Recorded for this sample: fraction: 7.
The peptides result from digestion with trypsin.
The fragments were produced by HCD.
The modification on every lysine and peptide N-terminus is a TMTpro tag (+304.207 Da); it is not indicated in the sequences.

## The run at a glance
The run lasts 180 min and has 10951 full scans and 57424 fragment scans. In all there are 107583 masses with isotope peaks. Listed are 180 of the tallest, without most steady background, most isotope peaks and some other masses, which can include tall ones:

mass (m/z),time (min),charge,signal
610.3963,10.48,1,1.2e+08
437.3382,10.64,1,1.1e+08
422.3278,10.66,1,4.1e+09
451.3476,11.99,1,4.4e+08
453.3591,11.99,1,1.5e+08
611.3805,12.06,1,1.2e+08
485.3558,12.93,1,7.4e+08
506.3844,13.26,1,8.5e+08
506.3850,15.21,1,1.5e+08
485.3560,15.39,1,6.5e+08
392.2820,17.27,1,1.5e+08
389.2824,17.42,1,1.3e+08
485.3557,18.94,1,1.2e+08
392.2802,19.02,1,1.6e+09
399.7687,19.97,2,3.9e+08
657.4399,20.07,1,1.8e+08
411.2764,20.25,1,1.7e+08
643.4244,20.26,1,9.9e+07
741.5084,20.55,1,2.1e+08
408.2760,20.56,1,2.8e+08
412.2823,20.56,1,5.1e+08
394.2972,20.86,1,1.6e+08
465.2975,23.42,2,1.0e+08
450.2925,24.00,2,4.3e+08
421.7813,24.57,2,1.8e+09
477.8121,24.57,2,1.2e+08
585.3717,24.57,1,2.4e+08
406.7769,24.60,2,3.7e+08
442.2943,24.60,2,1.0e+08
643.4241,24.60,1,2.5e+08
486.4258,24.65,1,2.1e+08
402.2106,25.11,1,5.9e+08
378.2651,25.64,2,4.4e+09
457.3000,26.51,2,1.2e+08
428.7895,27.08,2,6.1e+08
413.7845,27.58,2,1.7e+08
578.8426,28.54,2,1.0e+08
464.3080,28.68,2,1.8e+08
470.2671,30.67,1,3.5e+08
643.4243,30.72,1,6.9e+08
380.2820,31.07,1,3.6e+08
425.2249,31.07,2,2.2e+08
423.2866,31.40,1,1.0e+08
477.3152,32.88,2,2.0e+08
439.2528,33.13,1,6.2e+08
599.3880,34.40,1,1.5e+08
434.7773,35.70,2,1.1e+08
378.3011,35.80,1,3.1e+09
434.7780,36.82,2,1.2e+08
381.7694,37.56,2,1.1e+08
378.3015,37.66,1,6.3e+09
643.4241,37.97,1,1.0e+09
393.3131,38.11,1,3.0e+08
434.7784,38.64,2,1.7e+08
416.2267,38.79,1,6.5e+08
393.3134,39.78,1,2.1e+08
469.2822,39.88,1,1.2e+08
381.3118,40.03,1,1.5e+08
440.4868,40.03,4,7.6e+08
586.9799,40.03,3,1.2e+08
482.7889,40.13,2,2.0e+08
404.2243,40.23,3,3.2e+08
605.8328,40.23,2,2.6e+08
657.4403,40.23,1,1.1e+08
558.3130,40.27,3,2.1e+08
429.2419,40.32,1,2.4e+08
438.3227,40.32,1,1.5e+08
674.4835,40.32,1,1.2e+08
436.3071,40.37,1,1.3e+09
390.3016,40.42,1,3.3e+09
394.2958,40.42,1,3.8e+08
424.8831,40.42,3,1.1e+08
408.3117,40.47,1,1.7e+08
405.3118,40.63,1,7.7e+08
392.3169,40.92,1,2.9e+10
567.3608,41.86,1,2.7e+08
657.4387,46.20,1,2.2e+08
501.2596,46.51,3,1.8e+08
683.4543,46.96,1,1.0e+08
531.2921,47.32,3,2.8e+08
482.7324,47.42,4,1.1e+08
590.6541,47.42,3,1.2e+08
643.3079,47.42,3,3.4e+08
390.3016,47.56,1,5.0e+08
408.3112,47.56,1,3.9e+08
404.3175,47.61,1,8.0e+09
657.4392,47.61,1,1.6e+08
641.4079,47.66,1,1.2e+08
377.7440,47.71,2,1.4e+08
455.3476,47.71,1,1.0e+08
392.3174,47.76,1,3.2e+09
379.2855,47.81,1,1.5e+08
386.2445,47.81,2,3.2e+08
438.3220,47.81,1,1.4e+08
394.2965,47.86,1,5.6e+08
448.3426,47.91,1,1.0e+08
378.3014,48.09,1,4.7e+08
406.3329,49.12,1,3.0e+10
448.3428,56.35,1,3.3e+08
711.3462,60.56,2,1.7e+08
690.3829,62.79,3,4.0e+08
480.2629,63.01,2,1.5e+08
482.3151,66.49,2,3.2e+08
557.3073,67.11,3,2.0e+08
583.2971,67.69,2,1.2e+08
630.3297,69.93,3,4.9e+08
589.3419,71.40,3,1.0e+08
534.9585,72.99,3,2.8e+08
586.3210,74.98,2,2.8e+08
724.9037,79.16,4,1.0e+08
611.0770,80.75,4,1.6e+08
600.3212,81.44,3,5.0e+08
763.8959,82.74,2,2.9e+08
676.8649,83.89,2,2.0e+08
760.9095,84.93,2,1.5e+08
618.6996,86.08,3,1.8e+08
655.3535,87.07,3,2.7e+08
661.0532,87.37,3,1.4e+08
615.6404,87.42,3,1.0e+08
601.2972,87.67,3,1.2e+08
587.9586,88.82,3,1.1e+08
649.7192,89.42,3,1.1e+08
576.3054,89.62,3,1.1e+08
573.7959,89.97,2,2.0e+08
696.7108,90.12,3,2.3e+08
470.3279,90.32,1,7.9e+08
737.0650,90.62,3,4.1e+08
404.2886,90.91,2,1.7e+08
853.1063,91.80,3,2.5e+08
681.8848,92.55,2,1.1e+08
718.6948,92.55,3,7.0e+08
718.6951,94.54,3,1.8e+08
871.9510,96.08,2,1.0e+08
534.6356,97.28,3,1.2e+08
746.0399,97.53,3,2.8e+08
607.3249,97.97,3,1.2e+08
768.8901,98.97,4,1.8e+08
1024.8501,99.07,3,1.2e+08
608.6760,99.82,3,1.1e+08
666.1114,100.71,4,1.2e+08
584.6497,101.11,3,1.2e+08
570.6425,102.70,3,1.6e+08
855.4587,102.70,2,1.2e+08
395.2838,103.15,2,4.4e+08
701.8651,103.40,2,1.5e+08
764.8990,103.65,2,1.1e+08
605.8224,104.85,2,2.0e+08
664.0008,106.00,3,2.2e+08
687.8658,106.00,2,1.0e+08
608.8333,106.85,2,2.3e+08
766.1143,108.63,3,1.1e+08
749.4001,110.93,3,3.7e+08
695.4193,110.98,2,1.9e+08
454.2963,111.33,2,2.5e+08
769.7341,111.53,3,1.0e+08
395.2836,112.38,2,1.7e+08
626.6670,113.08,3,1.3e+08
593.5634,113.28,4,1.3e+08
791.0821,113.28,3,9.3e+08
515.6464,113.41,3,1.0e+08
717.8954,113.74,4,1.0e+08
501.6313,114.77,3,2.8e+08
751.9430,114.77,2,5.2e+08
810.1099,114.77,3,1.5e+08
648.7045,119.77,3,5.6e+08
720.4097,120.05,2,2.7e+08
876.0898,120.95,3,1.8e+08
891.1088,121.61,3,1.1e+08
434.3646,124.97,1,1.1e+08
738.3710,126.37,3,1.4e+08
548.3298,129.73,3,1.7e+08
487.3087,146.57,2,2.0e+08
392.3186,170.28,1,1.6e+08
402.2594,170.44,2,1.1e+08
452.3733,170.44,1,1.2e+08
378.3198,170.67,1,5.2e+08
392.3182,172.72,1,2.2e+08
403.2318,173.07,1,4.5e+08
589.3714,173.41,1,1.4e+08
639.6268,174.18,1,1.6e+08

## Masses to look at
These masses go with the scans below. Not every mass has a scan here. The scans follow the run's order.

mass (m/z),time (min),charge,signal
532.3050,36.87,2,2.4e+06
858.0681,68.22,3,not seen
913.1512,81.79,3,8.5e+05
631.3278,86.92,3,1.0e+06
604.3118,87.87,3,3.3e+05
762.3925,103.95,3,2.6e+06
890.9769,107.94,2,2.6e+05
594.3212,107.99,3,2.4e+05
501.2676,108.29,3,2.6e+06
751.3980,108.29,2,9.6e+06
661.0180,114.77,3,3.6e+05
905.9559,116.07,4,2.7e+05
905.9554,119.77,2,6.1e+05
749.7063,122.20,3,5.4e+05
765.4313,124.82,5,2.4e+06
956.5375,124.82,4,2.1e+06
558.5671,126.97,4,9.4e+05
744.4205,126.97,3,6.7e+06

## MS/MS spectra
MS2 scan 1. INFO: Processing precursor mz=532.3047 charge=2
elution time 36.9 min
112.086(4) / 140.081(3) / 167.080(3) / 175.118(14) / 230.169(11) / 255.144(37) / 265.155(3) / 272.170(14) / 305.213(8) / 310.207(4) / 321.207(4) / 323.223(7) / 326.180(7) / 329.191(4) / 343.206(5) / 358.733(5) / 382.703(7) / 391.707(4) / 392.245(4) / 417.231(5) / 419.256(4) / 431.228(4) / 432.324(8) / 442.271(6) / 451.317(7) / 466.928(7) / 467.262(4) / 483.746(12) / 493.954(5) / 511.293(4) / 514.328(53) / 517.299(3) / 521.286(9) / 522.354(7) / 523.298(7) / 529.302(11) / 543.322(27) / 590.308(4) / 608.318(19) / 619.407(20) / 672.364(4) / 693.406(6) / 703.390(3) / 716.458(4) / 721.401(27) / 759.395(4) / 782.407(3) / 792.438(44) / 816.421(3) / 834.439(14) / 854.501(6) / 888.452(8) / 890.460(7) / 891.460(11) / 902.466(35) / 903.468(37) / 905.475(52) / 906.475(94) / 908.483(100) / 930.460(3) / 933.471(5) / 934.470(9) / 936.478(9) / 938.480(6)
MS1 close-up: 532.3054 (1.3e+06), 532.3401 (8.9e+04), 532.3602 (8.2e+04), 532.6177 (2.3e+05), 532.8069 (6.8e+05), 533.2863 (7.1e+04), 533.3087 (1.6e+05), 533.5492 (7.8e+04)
Top hit: SESLAPR
Confidence: 99%
Peak labels: 112.086 -> Imm-R-NH3 | 175.118 -> y1+ | 255.144 -> y2-NH3+ | 272.170 -> y2+ | 305.213 -> whole tag | 326.180 -> y3-NH3+ | 343.206 -> y3+ | 392.245 -> b1+ | 521.286 -> b2+ | 523.298 -> precursor-H2O++ | 543.322 -> y5+ | 590.308 -> b3-H2O+ | 608.318 -> b3+ | 672.364 -> y6+ | 693.406 -> a4+ | 703.390 -> b4-H2O+ | 721.401 -> b4+ | 792.438 -> b5+

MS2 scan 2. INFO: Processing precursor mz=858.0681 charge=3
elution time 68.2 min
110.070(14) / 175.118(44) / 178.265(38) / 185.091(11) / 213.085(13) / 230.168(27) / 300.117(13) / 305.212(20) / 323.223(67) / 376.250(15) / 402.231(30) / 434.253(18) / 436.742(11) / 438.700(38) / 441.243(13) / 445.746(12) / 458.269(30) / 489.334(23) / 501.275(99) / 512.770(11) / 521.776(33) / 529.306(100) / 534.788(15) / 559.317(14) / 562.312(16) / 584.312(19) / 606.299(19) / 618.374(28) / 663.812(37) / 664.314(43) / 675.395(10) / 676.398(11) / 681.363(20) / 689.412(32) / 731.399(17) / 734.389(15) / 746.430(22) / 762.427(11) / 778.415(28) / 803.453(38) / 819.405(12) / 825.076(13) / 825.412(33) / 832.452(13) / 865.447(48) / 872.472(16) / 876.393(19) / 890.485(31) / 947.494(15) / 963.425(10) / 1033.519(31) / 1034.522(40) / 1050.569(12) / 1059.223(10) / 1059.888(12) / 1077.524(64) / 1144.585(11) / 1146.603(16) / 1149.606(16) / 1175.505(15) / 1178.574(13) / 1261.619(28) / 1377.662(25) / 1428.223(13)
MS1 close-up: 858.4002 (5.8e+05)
Top hit: ALEAGGSTSAM[Oxidation]TPDSPPT[Phospho]PTQR
Confidence: 99%
Peak labels: 175.118 -> y1+ | 185.091 -> internal SP | 213.085 -> internal PD | 300.117 -> internal PDS | 305.212 -> whole tag | 376.250 -> b1+ | 438.700 -> y7++ | 489.334 -> b2+ | 501.275 -> y4+ | 584.312 -> y5-H3PO4+ | 618.374 -> b3+ | 681.363 -> y6-H3PO4+ | 689.412 -> b4+ | 746.430 -> b5+ | 778.415 -> y7-H3PO4+ | 803.453 -> b6+ | 825.412 -> precursor-H3PO4+++ | 865.447 -> y8-H3PO4+ | 872.472 -> b7-H2O+ | 876.393 -> y7+ | 890.485 -> b7+ | 963.425 -> y8+ | 1077.524 -> y10-H3PO4+ | 1149.606 -> b10+ | 1175.505 -> y10+ | 1178.574 -> y11-H3PO4+

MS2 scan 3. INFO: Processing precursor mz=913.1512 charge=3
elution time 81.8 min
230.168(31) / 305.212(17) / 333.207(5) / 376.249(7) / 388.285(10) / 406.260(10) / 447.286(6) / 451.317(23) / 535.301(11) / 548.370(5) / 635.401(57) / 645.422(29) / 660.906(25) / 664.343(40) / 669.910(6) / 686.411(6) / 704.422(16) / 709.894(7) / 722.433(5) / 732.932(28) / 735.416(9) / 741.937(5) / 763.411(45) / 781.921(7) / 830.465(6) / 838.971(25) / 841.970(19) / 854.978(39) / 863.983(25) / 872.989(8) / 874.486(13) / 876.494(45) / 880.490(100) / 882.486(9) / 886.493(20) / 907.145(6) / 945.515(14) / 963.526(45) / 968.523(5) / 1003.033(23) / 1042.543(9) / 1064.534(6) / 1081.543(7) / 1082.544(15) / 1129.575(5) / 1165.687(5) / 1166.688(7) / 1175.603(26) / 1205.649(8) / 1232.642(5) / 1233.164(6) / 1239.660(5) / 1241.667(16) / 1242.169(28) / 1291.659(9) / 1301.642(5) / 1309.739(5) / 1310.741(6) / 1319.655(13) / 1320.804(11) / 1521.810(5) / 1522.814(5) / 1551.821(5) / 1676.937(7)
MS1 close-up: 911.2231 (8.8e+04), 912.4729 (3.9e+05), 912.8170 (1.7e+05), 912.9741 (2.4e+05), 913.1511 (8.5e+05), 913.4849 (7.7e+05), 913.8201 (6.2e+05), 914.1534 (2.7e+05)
Top hit: TEEVLSPDGSPSKS[Phospho]PSK
Confidence: 80%
Next best: TEEVLSPDGSPS[Phospho]KSPSK (prob. 15%)
These differ only in where the modification sits.
Peak labels under the best match: 305.212 -> whole tag | 406.260 -> b1+ | 451.317 -> y1+ | 535.301 -> b2+ | 635.401 -> y3+ | 660.906 -> y7-H3PO4++ | 664.343 -> b3+ | 704.422 -> y4-H3PO4+ | 709.894 -> y7++ | 732.932 -> y9-H3PO4++ | 735.416 -> a4+ | 763.411 -> b4+ | 781.921 -> y9++ | 838.971 -> y11-H3PO4++ | 876.494 -> b5+ | 880.490 -> precursor-H3PO4+++ | 882.486 -> y12-H3PO4++ | 907.145 -> precursor-H2O+++ | 945.515 -> b6-H2O+ | 963.526 -> b6+ | 968.523 -> b13++ | 1003.033 -> b14-H3PO4++ | 1175.603 -> b8+ | 1291.659 -> a10+ | 1301.642 -> b10-H2O+ | 1319.655 -> b10+ | 1320.804 -> y7-H3PO4+ | 1676.937 -> y11-H3PO4+

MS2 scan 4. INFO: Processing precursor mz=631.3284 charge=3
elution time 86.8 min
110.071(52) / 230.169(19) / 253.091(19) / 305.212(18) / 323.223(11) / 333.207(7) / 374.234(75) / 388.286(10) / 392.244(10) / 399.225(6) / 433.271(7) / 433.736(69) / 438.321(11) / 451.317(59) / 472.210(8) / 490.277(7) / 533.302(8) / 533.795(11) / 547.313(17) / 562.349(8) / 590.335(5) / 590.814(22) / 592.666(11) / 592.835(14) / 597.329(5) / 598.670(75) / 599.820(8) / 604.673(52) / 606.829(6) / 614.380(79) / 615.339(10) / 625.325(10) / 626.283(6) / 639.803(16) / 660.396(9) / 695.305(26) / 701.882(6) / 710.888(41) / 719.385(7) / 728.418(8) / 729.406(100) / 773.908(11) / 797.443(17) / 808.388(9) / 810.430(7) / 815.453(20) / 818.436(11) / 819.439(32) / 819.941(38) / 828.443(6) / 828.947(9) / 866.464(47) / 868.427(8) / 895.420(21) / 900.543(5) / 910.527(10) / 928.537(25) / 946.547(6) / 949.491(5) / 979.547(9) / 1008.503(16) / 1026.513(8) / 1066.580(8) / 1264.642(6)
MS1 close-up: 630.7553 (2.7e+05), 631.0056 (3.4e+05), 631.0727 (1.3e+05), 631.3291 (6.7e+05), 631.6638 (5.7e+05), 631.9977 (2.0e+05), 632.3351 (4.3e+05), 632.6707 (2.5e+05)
Top hit: S[Phospho]PGSLSLHDYK
Confidence: 99%
Peak labels: 110.071 -> Imm-H | 253.091 -> internal HD | 305.212 -> whole tag | 433.736 -> y4++ | 451.317 -> y1+ | 472.210 -> b1+ | 490.277 -> y5++ | 533.302 -> b8-H3PO4++ | 533.795 -> y6++ | 590.335 -> y7++ | 590.814 -> b9-H3PO4++ | 598.670 -> precursor-H3PO4+++ | 614.380 -> y2+ | 615.339 -> b4-H3PO4+ | 625.325 -> precursor-H2O+++ | 626.283 -> b3+ | 639.803 -> b9++ | 695.305 -> b4-H2O+ | 701.882 -> y10-H2O++ | 710.888 -> y10++ | 728.418 -> b5-H3PO4+ | 729.406 -> y3+ | 808.388 -> b5-H2O+ | 815.453 -> b6-H3PO4+ | 866.464 -> y4+ | 895.420 -> b6-H2O+ | 928.537 -> b7-H3PO4+ | 979.547 -> y5+ | 1008.503 -> b7-H2O+ | 1026.513 -> b7+ | 1066.580 -> y6+

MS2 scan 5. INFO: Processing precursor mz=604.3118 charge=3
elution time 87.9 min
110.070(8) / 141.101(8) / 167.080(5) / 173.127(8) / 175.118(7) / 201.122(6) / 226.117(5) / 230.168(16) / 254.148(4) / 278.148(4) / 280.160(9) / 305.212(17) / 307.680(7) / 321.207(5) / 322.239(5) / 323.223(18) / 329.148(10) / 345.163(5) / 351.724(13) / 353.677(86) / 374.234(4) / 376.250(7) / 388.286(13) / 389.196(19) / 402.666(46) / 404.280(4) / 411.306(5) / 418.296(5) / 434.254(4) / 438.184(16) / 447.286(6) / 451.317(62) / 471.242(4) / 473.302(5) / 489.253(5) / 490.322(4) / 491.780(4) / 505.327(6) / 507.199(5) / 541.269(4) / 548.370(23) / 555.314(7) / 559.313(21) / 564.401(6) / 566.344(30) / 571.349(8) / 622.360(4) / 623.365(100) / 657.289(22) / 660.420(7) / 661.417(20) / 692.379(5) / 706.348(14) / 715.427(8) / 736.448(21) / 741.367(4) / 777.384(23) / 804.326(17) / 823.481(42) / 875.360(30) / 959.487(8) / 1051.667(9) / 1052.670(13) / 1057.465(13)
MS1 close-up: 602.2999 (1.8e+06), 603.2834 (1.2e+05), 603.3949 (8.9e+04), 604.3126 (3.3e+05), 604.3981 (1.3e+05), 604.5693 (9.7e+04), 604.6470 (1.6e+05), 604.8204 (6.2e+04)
Top hit: S[Phospho]QGM[Oxidation]ALSLGDK
Confidence: 98%
Peak labels: 173.127 -> internal LS-CO | 201.122 -> internal LS | 305.212 -> whole tag | 451.317 -> y1+ | 559.313 -> b3-H3PO4+ | 566.344 -> y2+ | 623.365 -> y3+ | 657.289 -> b3+ | 706.348 -> b4-H3PO4+ | 736.448 -> y4+ | 777.384 -> b5-H3PO4+ | 804.326 -> b4+ | 823.481 -> y5+ | 875.360 -> b5+ | 1057.465 -> b7-H2O+

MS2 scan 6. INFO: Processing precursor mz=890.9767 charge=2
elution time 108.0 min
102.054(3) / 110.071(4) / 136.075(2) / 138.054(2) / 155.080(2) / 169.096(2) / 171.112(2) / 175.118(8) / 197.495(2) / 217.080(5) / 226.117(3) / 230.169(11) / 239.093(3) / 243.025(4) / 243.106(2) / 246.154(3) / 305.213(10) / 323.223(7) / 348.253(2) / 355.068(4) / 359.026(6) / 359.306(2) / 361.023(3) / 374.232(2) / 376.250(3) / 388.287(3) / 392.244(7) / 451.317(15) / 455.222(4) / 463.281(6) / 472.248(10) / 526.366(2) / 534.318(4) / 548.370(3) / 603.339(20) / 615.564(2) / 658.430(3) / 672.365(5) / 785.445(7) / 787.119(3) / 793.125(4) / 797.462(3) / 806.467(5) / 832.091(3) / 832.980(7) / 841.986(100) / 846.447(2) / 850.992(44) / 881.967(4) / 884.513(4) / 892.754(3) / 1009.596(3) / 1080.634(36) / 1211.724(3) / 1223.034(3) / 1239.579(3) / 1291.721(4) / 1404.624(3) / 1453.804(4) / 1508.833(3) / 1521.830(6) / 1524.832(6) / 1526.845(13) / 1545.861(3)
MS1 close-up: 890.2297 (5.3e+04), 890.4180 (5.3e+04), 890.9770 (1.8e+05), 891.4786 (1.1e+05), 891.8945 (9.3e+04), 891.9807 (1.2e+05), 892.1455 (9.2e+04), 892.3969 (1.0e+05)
Top hit: SAAS[Phospho]PVVISIPERA
Confidence: 99%
Peak labels: 102.054 -> Imm-E | 246.154 -> y2+ | 305.213 -> whole tag | 392.244 -> b1+ | 455.222 -> y4-NH3+ | 463.281 -> b2+ | 472.248 -> y4+ | 534.318 -> b3+ | 603.339 -> b4-H3PO4+ | 672.365 -> y6+ | 785.445 -> y7+ | 797.462 -> b13-H3PO4++ | 841.986 -> precursor-H3PO4++ | 846.447 -> b13++ | 881.967 -> precursor-H2O++ | 884.513 -> y8+ | 1080.634 -> y10+ | 1211.724 -> b10-H3PO4+ | 1291.721 -> y13-H3PO4+

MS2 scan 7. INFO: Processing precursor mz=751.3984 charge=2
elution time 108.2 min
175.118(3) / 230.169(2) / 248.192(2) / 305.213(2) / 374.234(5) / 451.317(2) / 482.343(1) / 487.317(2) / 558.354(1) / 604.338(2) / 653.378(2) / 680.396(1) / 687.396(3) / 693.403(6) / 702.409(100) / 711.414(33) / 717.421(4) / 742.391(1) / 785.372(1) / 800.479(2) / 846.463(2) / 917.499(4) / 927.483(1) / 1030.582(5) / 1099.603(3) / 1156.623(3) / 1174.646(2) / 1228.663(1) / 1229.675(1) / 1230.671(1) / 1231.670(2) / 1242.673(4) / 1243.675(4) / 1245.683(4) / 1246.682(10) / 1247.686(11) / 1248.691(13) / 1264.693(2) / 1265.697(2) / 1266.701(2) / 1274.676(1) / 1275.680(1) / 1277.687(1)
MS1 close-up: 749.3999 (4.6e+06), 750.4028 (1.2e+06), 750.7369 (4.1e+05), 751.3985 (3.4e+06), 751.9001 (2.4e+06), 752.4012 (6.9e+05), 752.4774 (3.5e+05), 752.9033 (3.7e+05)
Top hit: S[Phospho]IAEISQTLR
Confidence: 95%
Peak labels: 175.118 -> y1+ | 305.213 -> whole tag | 487.317 -> b2-H3PO4+ | 558.354 -> b3-H3PO4+ | 604.338 -> y5+ | 687.396 -> b4-H3PO4+ | 702.409 -> precursor-H3PO4++ | 717.421 -> y6+ | 742.391 -> precursor-H2O++ | 785.372 -> b4+ | 800.479 -> b5-H3PO4+ | 846.463 -> y7+ | 917.499 -> y8+ | 1030.582 -> y9+

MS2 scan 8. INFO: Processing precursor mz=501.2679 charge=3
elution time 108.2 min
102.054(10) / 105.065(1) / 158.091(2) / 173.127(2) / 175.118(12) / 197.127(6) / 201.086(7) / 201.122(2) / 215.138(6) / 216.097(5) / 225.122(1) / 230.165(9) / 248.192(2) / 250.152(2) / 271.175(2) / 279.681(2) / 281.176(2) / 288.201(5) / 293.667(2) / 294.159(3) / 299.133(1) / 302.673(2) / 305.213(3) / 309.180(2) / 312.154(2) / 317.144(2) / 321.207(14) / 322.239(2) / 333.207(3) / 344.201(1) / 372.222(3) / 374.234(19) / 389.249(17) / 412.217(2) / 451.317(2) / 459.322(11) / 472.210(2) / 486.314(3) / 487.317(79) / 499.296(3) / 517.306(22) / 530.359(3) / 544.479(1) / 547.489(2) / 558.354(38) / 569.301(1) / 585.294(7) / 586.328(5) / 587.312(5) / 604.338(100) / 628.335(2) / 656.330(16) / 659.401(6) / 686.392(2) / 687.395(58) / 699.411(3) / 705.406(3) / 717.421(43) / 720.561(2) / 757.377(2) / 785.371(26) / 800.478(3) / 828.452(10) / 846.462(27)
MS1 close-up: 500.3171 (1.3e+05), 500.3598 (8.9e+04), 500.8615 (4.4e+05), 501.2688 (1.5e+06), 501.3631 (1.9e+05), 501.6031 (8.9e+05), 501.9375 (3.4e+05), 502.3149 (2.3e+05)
The same neutral mass as scan 7, in a different charge state and at about the same time. Recurring here: scan 7's b4+, y1+, y5+, y6+ and y7+.
Top hit: S[Phospho]IAEISQTLR
Confidence: 99%
Peak labels: 102.054 -> Imm-E | 158.091 -> y1-NH3+ | 173.127 -> internal IS-CO | 175.118 -> y1+ | 197.127 -> internal TL-H2O | 201.086 -> internal AE | 201.122 -> internal IS | 215.138 -> internal TL | 216.097 -> internal SQ | 250.152 -> y4-H2O++ | 271.175 -> y2-NH3+ | 288.201 -> y2+ | 293.667 -> y5-H2O++ | 294.159 -> y5-NH3++ | 299.133 -> internal SQT-H2O | 302.673 -> y5++ | 305.213 -> whole tag | 317.144 -> internal SQT | 344.201 -> y9+++ | 372.222 -> y3-NH3+ | 389.249 -> y3+ | 472.210 -> b1+ | 487.317 -> b2-H3PO4+ | 499.296 -> y4-H2O+ | 517.306 -> y4+ | 558.354 -> b3-H3PO4+ | 585.294 -> b2+ | 586.328 -> y5-H2O+ | 587.312 -> y5-NH3+ | 604.338 -> y5+ | 628.335 -> a3+ | 656.330 -> b3+ | 687.395 -> b4-H3PO4+ | 699.411 -> y6-H2O+ | 717.421 -> y6+ | 757.377 -> a4+ | 785.371 -> b4+ | 800.478 -> b5-H3PO4+ | 828.452 -> y7-H2O+ | 846.462 -> y7+

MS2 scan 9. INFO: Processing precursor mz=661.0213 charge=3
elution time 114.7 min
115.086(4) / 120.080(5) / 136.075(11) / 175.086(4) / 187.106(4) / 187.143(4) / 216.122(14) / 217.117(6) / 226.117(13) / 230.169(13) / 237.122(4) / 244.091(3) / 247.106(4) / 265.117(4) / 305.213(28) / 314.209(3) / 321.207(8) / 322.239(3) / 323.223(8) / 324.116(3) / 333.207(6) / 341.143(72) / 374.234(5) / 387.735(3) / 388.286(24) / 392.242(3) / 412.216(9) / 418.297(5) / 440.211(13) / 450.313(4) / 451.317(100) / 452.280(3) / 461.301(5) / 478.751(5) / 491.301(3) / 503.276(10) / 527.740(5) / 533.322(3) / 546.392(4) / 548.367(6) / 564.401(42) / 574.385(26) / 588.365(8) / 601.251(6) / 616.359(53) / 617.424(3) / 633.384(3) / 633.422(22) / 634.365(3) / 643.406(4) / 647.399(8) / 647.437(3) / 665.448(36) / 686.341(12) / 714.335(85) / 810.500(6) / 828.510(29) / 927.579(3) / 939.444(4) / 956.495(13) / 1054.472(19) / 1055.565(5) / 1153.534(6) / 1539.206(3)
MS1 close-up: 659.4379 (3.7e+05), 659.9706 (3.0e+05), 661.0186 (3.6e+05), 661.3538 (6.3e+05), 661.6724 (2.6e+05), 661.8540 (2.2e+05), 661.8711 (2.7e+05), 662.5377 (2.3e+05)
Top hit: S[Phospho]ELPQDVYTIK
Confidence: 85%
Peak labels: 136.075 -> Imm-Y | 226.117 -> internal PQ | 237.122 -> internal YT-CO | 244.091 -> internal QD | 247.106 -> internal YT-H2O | 265.117 -> internal YT | 305.213 -> whole tag | 341.143 -> internal PQD | 440.211 -> internal PQDV | 451.317 -> y1+ | 503.276 -> b2-H3PO4+ | 546.392 -> y2-H2O+ | 564.401 -> y2+ | 601.251 -> b2+ | 616.359 -> b3-H3PO4+ | 634.365 -> y8++ | 647.437 -> y3-H2O+ | 665.448 -> y3+ | 686.341 -> a3+ | 714.335 -> b3+ | 810.500 -> y4-H2O+ | 828.510 -> y4+ | 927.579 -> y5+ | 939.444 -> b5+ | 956.495 -> b6-H3PO4+ | 1054.472 -> b6+ | 1055.565 -> b7-H3PO4+ | 1153.534 -> b7+

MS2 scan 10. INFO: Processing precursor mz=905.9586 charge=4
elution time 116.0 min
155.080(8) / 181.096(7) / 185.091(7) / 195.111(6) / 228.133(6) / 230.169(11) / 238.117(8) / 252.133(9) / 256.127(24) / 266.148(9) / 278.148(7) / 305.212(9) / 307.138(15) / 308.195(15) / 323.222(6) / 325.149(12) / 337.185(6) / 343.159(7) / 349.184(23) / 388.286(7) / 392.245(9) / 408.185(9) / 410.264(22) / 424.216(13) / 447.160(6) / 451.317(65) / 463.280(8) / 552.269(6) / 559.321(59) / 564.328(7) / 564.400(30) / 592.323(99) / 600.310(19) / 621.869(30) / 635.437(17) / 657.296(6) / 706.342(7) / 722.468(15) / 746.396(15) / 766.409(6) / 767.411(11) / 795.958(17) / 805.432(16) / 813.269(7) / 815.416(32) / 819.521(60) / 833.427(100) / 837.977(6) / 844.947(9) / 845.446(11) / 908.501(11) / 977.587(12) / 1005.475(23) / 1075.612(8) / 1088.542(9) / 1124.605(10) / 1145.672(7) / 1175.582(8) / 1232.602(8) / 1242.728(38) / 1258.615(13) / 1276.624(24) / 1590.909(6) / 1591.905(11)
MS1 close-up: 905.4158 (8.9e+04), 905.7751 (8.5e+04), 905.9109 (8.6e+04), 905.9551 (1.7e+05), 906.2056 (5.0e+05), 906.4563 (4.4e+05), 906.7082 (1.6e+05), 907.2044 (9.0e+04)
Top hit: SAEPGSPGTSTPPLPAT[Phospho]PPAT[Phospho]PPAASPSALK
Confidence: 80%
Next best: SAEPGSPGTST[Phospho]PPLPATPPAT[Phospho]PPAASPSALK (prob. 5%)
These differ only in where the modification sits.
Peak labels under the best match: 155.080 -> internal PG | 185.091 -> internal SP | 195.111 -> internal PP | 238.117 -> internal PGT-H2O | 256.127 -> internal PGT | 266.148 -> internal PPA | 305.212 -> whole tag | 308.195 -> internal PPL | 337.185 -> internal PPAA | 343.159 -> internal SPGT | 392.245 -> b1+ | 410.264 -> y5++ | 424.216 -> internal PPAAS | 447.160 -> internal PAT[Phospho]P | 451.317 -> y1+ | 463.280 -> b2+ | 564.328 -> a3+ | 564.400 -> y2+ | 592.323 -> b3+ | 621.869 -> y10++ | 635.437 -> y3+ | 657.296 -> internal PPLPAT[Phospho] | 722.468 -> y4+ | 746.396 -> b5+ | 795.958 -> y14-H3PO4++ | 805.432 -> a6+ | 815.416 -> b6-H2O+ | 819.521 -> y5+ | 833.427 -> b6+ | 844.947 -> y14++ | 845.446 -> y14++ isotope | 977.587 -> y7+ | 1088.542 -> b9+ | 1145.672 -> y9+ | 1175.582 -> b10+ | 1242.728 -> y10+ | 1258.615 -> b11-H2O+ | 1276.624 -> b11+ | 1590.909 -> y14-H3PO4+ | 1591.905 -> y14-H3PO4+ isotope

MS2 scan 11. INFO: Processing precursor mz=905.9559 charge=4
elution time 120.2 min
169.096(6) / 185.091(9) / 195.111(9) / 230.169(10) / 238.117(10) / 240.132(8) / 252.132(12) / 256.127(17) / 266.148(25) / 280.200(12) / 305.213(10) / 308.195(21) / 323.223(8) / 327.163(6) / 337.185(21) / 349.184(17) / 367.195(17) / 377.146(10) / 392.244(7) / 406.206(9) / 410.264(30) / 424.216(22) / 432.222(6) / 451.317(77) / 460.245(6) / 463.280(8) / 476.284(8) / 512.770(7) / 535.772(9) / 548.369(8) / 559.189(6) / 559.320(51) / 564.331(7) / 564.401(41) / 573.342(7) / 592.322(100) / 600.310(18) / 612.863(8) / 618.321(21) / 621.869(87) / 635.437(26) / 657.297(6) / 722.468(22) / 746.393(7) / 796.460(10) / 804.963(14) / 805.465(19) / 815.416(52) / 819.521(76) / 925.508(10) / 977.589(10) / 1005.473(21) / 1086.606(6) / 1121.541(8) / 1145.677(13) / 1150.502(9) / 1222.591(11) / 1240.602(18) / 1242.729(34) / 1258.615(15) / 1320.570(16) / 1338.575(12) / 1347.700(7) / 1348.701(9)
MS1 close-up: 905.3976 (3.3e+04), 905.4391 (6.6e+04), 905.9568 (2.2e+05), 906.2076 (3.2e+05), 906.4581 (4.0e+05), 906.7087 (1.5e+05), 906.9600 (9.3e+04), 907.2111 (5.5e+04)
Top hit: SAEPGS[Phospho]PGTSTPPLPAT[Phospho]PPATPPAASPSALK
Confidence: 65%
Next best: SAEPGS[Phospho]PGTST[Phospho]PPLPATPPATPPAASPSALK (prob. 20%); SAEPGS[Phospho]PGTS[Phospho]TPPLPATPPATPPAASPSALK (prob. 10%)
These differ only in where the modification sits.
Peak labels under the best match: 169.096 -> internal PA | 185.091 -> internal SP | 195.111 -> internal PP | 238.117 -> internal PGT-H2O | 240.132 -> internal PAA | 256.127 -> internal PGT | 266.148 -> internal PPA | 305.213 -> whole tag | 308.195 -> internal PPL | 327.163 -> internal PAAS | 337.185 -> internal PPAA | 367.195 -> internal PPAT | 392.244 -> b1+ | 410.264 -> y5++ | 424.216 -> internal PPAAS | 451.317 -> y1+ | 463.280 -> b2+ | 476.284 -> internal PPLPA | 564.331 -> a3+ | 564.401 -> y2+ | 573.342 -> y9++ | 592.322 -> b3+ | 612.863 -> y10-H2O++ | 621.869 -> y10++ | 635.437 -> y3+ | 657.297 -> internal PPLPAT[Phospho] | 722.468 -> y4+ | 746.393 -> b5+ | 804.963 -> y14++ | 805.465 -> y14++ isotope | 815.416 -> b6-H3PO4+ | 819.521 -> y5+ | 977.589 -> y7+ | 1145.677 -> y9+ | 1150.502 -> b9-H2O+ | 1242.729 -> y10+ | 1258.615 -> b11-H3PO4+ | 1338.575 -> b11-H2O+

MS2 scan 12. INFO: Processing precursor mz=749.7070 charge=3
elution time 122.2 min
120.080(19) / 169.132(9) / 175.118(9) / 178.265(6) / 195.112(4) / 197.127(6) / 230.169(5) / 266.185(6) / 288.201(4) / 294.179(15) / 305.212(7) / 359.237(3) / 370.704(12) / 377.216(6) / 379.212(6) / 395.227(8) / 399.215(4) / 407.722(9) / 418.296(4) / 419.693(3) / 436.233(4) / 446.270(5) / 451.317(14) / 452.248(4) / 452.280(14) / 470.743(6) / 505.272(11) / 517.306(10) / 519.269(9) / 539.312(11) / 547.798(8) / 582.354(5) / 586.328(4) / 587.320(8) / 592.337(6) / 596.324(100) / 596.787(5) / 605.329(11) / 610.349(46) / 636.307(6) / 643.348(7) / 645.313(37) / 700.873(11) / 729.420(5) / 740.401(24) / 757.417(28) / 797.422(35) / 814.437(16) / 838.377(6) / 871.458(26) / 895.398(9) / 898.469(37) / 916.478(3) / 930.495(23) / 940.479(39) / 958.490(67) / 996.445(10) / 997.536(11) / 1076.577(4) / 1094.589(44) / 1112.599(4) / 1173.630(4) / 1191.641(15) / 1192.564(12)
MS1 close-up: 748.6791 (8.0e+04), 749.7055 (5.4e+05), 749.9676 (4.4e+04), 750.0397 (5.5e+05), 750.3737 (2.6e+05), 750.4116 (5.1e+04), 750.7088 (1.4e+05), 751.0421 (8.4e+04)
Top hit: FSAFGGSPPVTGPGS[Phospho]ASALR
Confidence: 98%
Peak labels: 120.080 -> Imm-F | 169.132 -> internal PV-CO | 175.118 -> y1+ | 195.112 -> internal PP | 197.127 -> internal PV | 288.201 -> y2+ | 294.179 -> internal PPV | 305.212 -> whole tag | 359.237 -> y3+ | 370.704 -> y8-H3PO4++ | 395.227 -> internal PPVT | 399.215 -> y9-H3PO4++ | 419.693 -> y8++ | 446.270 -> y4+ | 452.248 -> internal PPVTG | 452.280 -> b1+ | 517.306 -> y5+ | 539.312 -> b2+ | 547.798 -> y12-H3PO4++ | 582.354 -> a3+ | 586.328 -> y6-H3PO4+ | 592.337 -> b3-H2O+ | 596.324 -> y13-H3PO4++ | 596.787 -> y12++ | 610.349 -> b3+ | 636.307 -> y13-H2O++ | 643.348 -> y7-H3PO4+ | 645.313 -> y13++ | 729.420 -> a4+ | 740.401 -> y8-H3PO4+ | 757.417 -> b4+ | 797.422 -> y9-H3PO4+ | 814.437 -> b5+ | 838.377 -> y8+ | 871.458 -> b6+ | 895.398 -> y9+ | 898.469 -> y10-H3PO4+ | 930.495 -> a7+ | 940.479 -> b7-H2O+ | 958.490 -> b7+ | 996.445 -> y10+ | 997.536 -> y11-H3PO4+ | 1094.589 -> y12-H3PO4+ | 1191.641 -> y13-H3PO4+ | 1192.564 -> y12+

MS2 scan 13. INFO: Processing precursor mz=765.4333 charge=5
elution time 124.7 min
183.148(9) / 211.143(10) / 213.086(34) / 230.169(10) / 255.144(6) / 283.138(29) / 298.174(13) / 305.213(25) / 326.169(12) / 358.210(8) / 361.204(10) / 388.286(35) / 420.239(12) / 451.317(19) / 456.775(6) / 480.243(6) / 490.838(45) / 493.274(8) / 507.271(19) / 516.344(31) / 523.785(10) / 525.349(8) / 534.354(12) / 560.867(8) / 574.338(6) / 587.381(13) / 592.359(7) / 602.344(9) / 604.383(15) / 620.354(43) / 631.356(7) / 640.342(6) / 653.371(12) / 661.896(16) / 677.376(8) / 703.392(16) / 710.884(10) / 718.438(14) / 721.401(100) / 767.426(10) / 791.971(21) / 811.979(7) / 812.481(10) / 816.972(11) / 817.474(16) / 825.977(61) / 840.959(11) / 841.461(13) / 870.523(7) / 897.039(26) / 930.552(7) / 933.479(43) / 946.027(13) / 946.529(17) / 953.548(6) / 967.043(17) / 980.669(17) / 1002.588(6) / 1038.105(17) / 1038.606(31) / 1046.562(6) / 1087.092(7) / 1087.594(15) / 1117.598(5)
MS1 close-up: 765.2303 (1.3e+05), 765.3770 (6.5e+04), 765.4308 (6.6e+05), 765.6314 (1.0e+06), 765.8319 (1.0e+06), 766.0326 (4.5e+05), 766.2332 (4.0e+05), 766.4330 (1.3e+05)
Top hit: DSITPDIATKPGQPLFLDSAS[Phospho]PKK
Confidence: 98%
Peak labels: 183.148 -> internal PL-CO | 211.143 -> internal PL | 213.086 -> internal PD | 283.138 -> internal PGQ | 305.213 -> whole tag | 326.169 -> internal PDI | 358.210 -> internal PLF | 420.239 -> b1+ | 451.317 -> y1+ | 490.838 -> y3++ | 493.274 -> internal PGQPL | 507.271 -> b2+ | 516.344 -> internal TK-H2O | 525.349 -> y4-H3PO4++ | 534.354 -> internal TK | 560.867 -> y5-H3PO4++ | 574.338 -> y4++ | 587.381 -> internal KPG | 592.359 -> a3+ | 602.344 -> b3-H2O+ | 604.383 -> y6-H3PO4++ | 620.354 -> b3+ | 640.342 -> internal PGQPLF | 653.371 -> y6++ | 661.896 -> y7-H3PO4++ | 703.392 -> b4-H2O+ | 710.884 -> y7++ | 718.438 -> y8-H3PO4++ | 721.401 -> b4+ | 767.426 -> y8++ | 791.971 -> y9-H3PO4++ | 816.972 -> b10-H2O++ | 817.474 -> b10-H2O++ isotope | 825.977 -> b10++ | 840.959 -> y9++ | 841.461 -> y9++ isotope | 897.039 -> y11-H3PO4++ | 930.552 -> internal PDIATK | 933.479 -> b6+ | 946.027 -> y11++ | 946.529 -> y11++ isotope | 967.043 -> b13++ | 980.669 -> y3+ | 1038.105 -> y14-H3PO4++ | 1038.606 -> y14-H3PO4++ isotope | 1046.562 -> b7+ | 1087.092 -> y14++ | 1087.594 -> y14++ isotope | 1117.598 -> b8+

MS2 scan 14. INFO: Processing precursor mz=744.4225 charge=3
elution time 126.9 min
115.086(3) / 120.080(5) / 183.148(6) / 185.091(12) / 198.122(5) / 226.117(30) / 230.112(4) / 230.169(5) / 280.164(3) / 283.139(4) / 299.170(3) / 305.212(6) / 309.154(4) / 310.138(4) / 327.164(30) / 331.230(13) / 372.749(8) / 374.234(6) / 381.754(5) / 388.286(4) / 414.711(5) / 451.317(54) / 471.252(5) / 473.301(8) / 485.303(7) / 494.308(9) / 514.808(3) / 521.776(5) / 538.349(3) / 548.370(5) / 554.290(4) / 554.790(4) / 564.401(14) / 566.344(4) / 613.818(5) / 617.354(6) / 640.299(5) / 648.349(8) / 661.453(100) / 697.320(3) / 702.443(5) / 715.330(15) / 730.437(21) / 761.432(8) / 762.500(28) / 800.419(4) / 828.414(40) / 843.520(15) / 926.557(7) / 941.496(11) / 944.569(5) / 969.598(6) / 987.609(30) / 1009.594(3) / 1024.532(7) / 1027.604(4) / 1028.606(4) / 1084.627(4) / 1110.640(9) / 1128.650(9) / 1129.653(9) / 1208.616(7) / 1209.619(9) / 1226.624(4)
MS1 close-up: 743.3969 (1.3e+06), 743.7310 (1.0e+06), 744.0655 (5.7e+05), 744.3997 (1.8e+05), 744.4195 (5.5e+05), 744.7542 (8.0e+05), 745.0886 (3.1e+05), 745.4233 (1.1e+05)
Top hit: S[Phospho]VSGLLTTTPQTPIK
Confidence: 95%
Peak labels: 198.122 -> internal PQ-CO | 226.117 -> internal PQ | 230.112 -> internal QT | 305.212 -> whole tag | 309.154 -> internal TPQ-H2O | 327.164 -> internal TPQ | 331.230 -> y3++ | 372.749 -> y4-H2O++ | 381.754 -> y4++ | 451.317 -> y1+ | 473.301 -> b2-H3PO4+ | 485.303 -> y6-H2O++ | 494.308 -> y6++ | 564.401 -> y2+ | 617.354 -> b4-H3PO4+ | 640.299 -> b3-H2O+ | 661.453 -> y3+ | 697.320 -> b4-H2O+ | 715.330 -> b4+ | 730.437 -> b5-H3PO4+ | 762.500 -> y4+ | 800.419 -> a5+ | 828.414 -> b5+ | 843.520 -> b6-H3PO4+ | 941.496 -> b6+ | 944.569 -> b7-H3PO4+ | 969.598 -> y6-H2O+ | 987.609 -> y6+ | 1024.532 -> b7-H2O+ | 1226.624 -> b9-H2O+

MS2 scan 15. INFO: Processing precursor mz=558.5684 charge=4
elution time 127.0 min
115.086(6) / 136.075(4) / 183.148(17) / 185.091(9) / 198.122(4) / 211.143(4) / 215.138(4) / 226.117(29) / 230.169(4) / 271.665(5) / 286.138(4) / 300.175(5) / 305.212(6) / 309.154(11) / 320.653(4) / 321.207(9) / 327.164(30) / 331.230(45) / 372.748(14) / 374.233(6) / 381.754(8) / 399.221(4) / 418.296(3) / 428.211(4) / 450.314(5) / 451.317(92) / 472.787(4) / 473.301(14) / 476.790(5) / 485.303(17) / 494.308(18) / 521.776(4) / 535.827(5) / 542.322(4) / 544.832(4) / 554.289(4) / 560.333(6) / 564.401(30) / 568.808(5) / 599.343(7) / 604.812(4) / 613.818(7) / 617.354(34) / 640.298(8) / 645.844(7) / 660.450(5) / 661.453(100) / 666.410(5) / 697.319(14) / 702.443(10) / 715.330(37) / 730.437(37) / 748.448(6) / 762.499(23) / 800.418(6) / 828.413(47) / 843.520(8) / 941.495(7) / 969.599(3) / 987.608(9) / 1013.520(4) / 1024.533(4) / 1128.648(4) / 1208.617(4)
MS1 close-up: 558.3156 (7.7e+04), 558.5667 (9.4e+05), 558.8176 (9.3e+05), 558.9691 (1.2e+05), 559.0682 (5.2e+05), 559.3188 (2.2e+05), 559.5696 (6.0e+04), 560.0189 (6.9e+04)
The same neutral mass as scan 14, in a different charge state and at about the same time. The peaks in common include that scan's y1+, y2+, y3+, y3++, y4+, y4++, y6+ and y6++.
Top hit: S[Phospho]VSGLLTTTPQTPIK
Confidence: 98%
Peak labels: 183.148 -> internal PI-CO | 198.122 -> internal PQ-CO | 211.143 -> internal PI | 215.138 -> internal LT | 226.117 -> internal PQ | 305.212 -> whole tag | 309.154 -> internal TPQ-H2O | 327.164 -> internal TPQ | 331.230 -> y3++ | 372.748 -> y4-H2O++ | 381.754 -> y4++ | 428.211 -> internal TTPQ | 451.317 -> y1+ | 473.301 -> b2-H3PO4+ | 485.303 -> y6-H2O++ | 494.308 -> y6++ | 535.827 -> y7-H2O++ | 544.832 -> y7++ | 560.333 -> b3-H3PO4+ | 564.401 -> y2+ | 617.354 -> b4-H3PO4+ | 640.298 -> b3-H2O+ | 661.453 -> y3+ | 697.319 -> b4-H2O+ | 715.330 -> b4+ | 730.437 -> b5-H3PO4+ | 762.499 -> y4+ | 800.418 -> a5+ | 828.413 -> b5+ | 843.520 -> b6-H3PO4+ | 941.495 -> b6+ | 969.599 -> y6-H2O+ | 987.608 -> y6+ | 1024.533 -> b7-H2O+

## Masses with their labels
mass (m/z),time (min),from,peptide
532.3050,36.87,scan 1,SESLAPR
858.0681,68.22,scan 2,ALEAGGSTSAM[Oxidation]TPDSPPT[Phospho]PTQR
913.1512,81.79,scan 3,TEEVLSPDGSPSKS[Phospho]PSK (site uncertain)
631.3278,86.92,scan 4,S[Phospho]PGSLSLHDYK
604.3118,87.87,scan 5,S[Phospho]QGM[Oxidation]ALSLGDK
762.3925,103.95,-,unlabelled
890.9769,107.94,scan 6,SAAS[Phospho]PVVISIPERA
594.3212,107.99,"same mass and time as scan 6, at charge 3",SAAS[Phospho]PVVISIPERA
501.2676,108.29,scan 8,S[Phospho]IAEISQTLR
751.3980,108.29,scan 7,S[Phospho]IAEISQTLR
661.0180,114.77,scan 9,S[Phospho]ELPQDVYTIK
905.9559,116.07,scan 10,SAEPGSPGTSTPPLPAT[Phospho]PPAT[Phospho]PPAASPSALK (site uncertain)
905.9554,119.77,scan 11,SAEPGS[Phospho]PGTSTPPLPAT[Phospho]PPATPPAASPSALK (site uncertain)
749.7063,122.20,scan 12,FSAFGGSPPVTGPGS[Phospho]ASALR
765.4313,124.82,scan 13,DSITPDIATKPGQPLFLDSAS[Phospho]PKK
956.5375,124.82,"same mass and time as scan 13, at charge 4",DSITPDIATKPGQPLFLDSAS[Phospho]PKK
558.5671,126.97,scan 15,S[Phospho]VSGLLTTTPQTPIK
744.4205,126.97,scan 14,S[Phospho]VSGLLTTTPQTPIK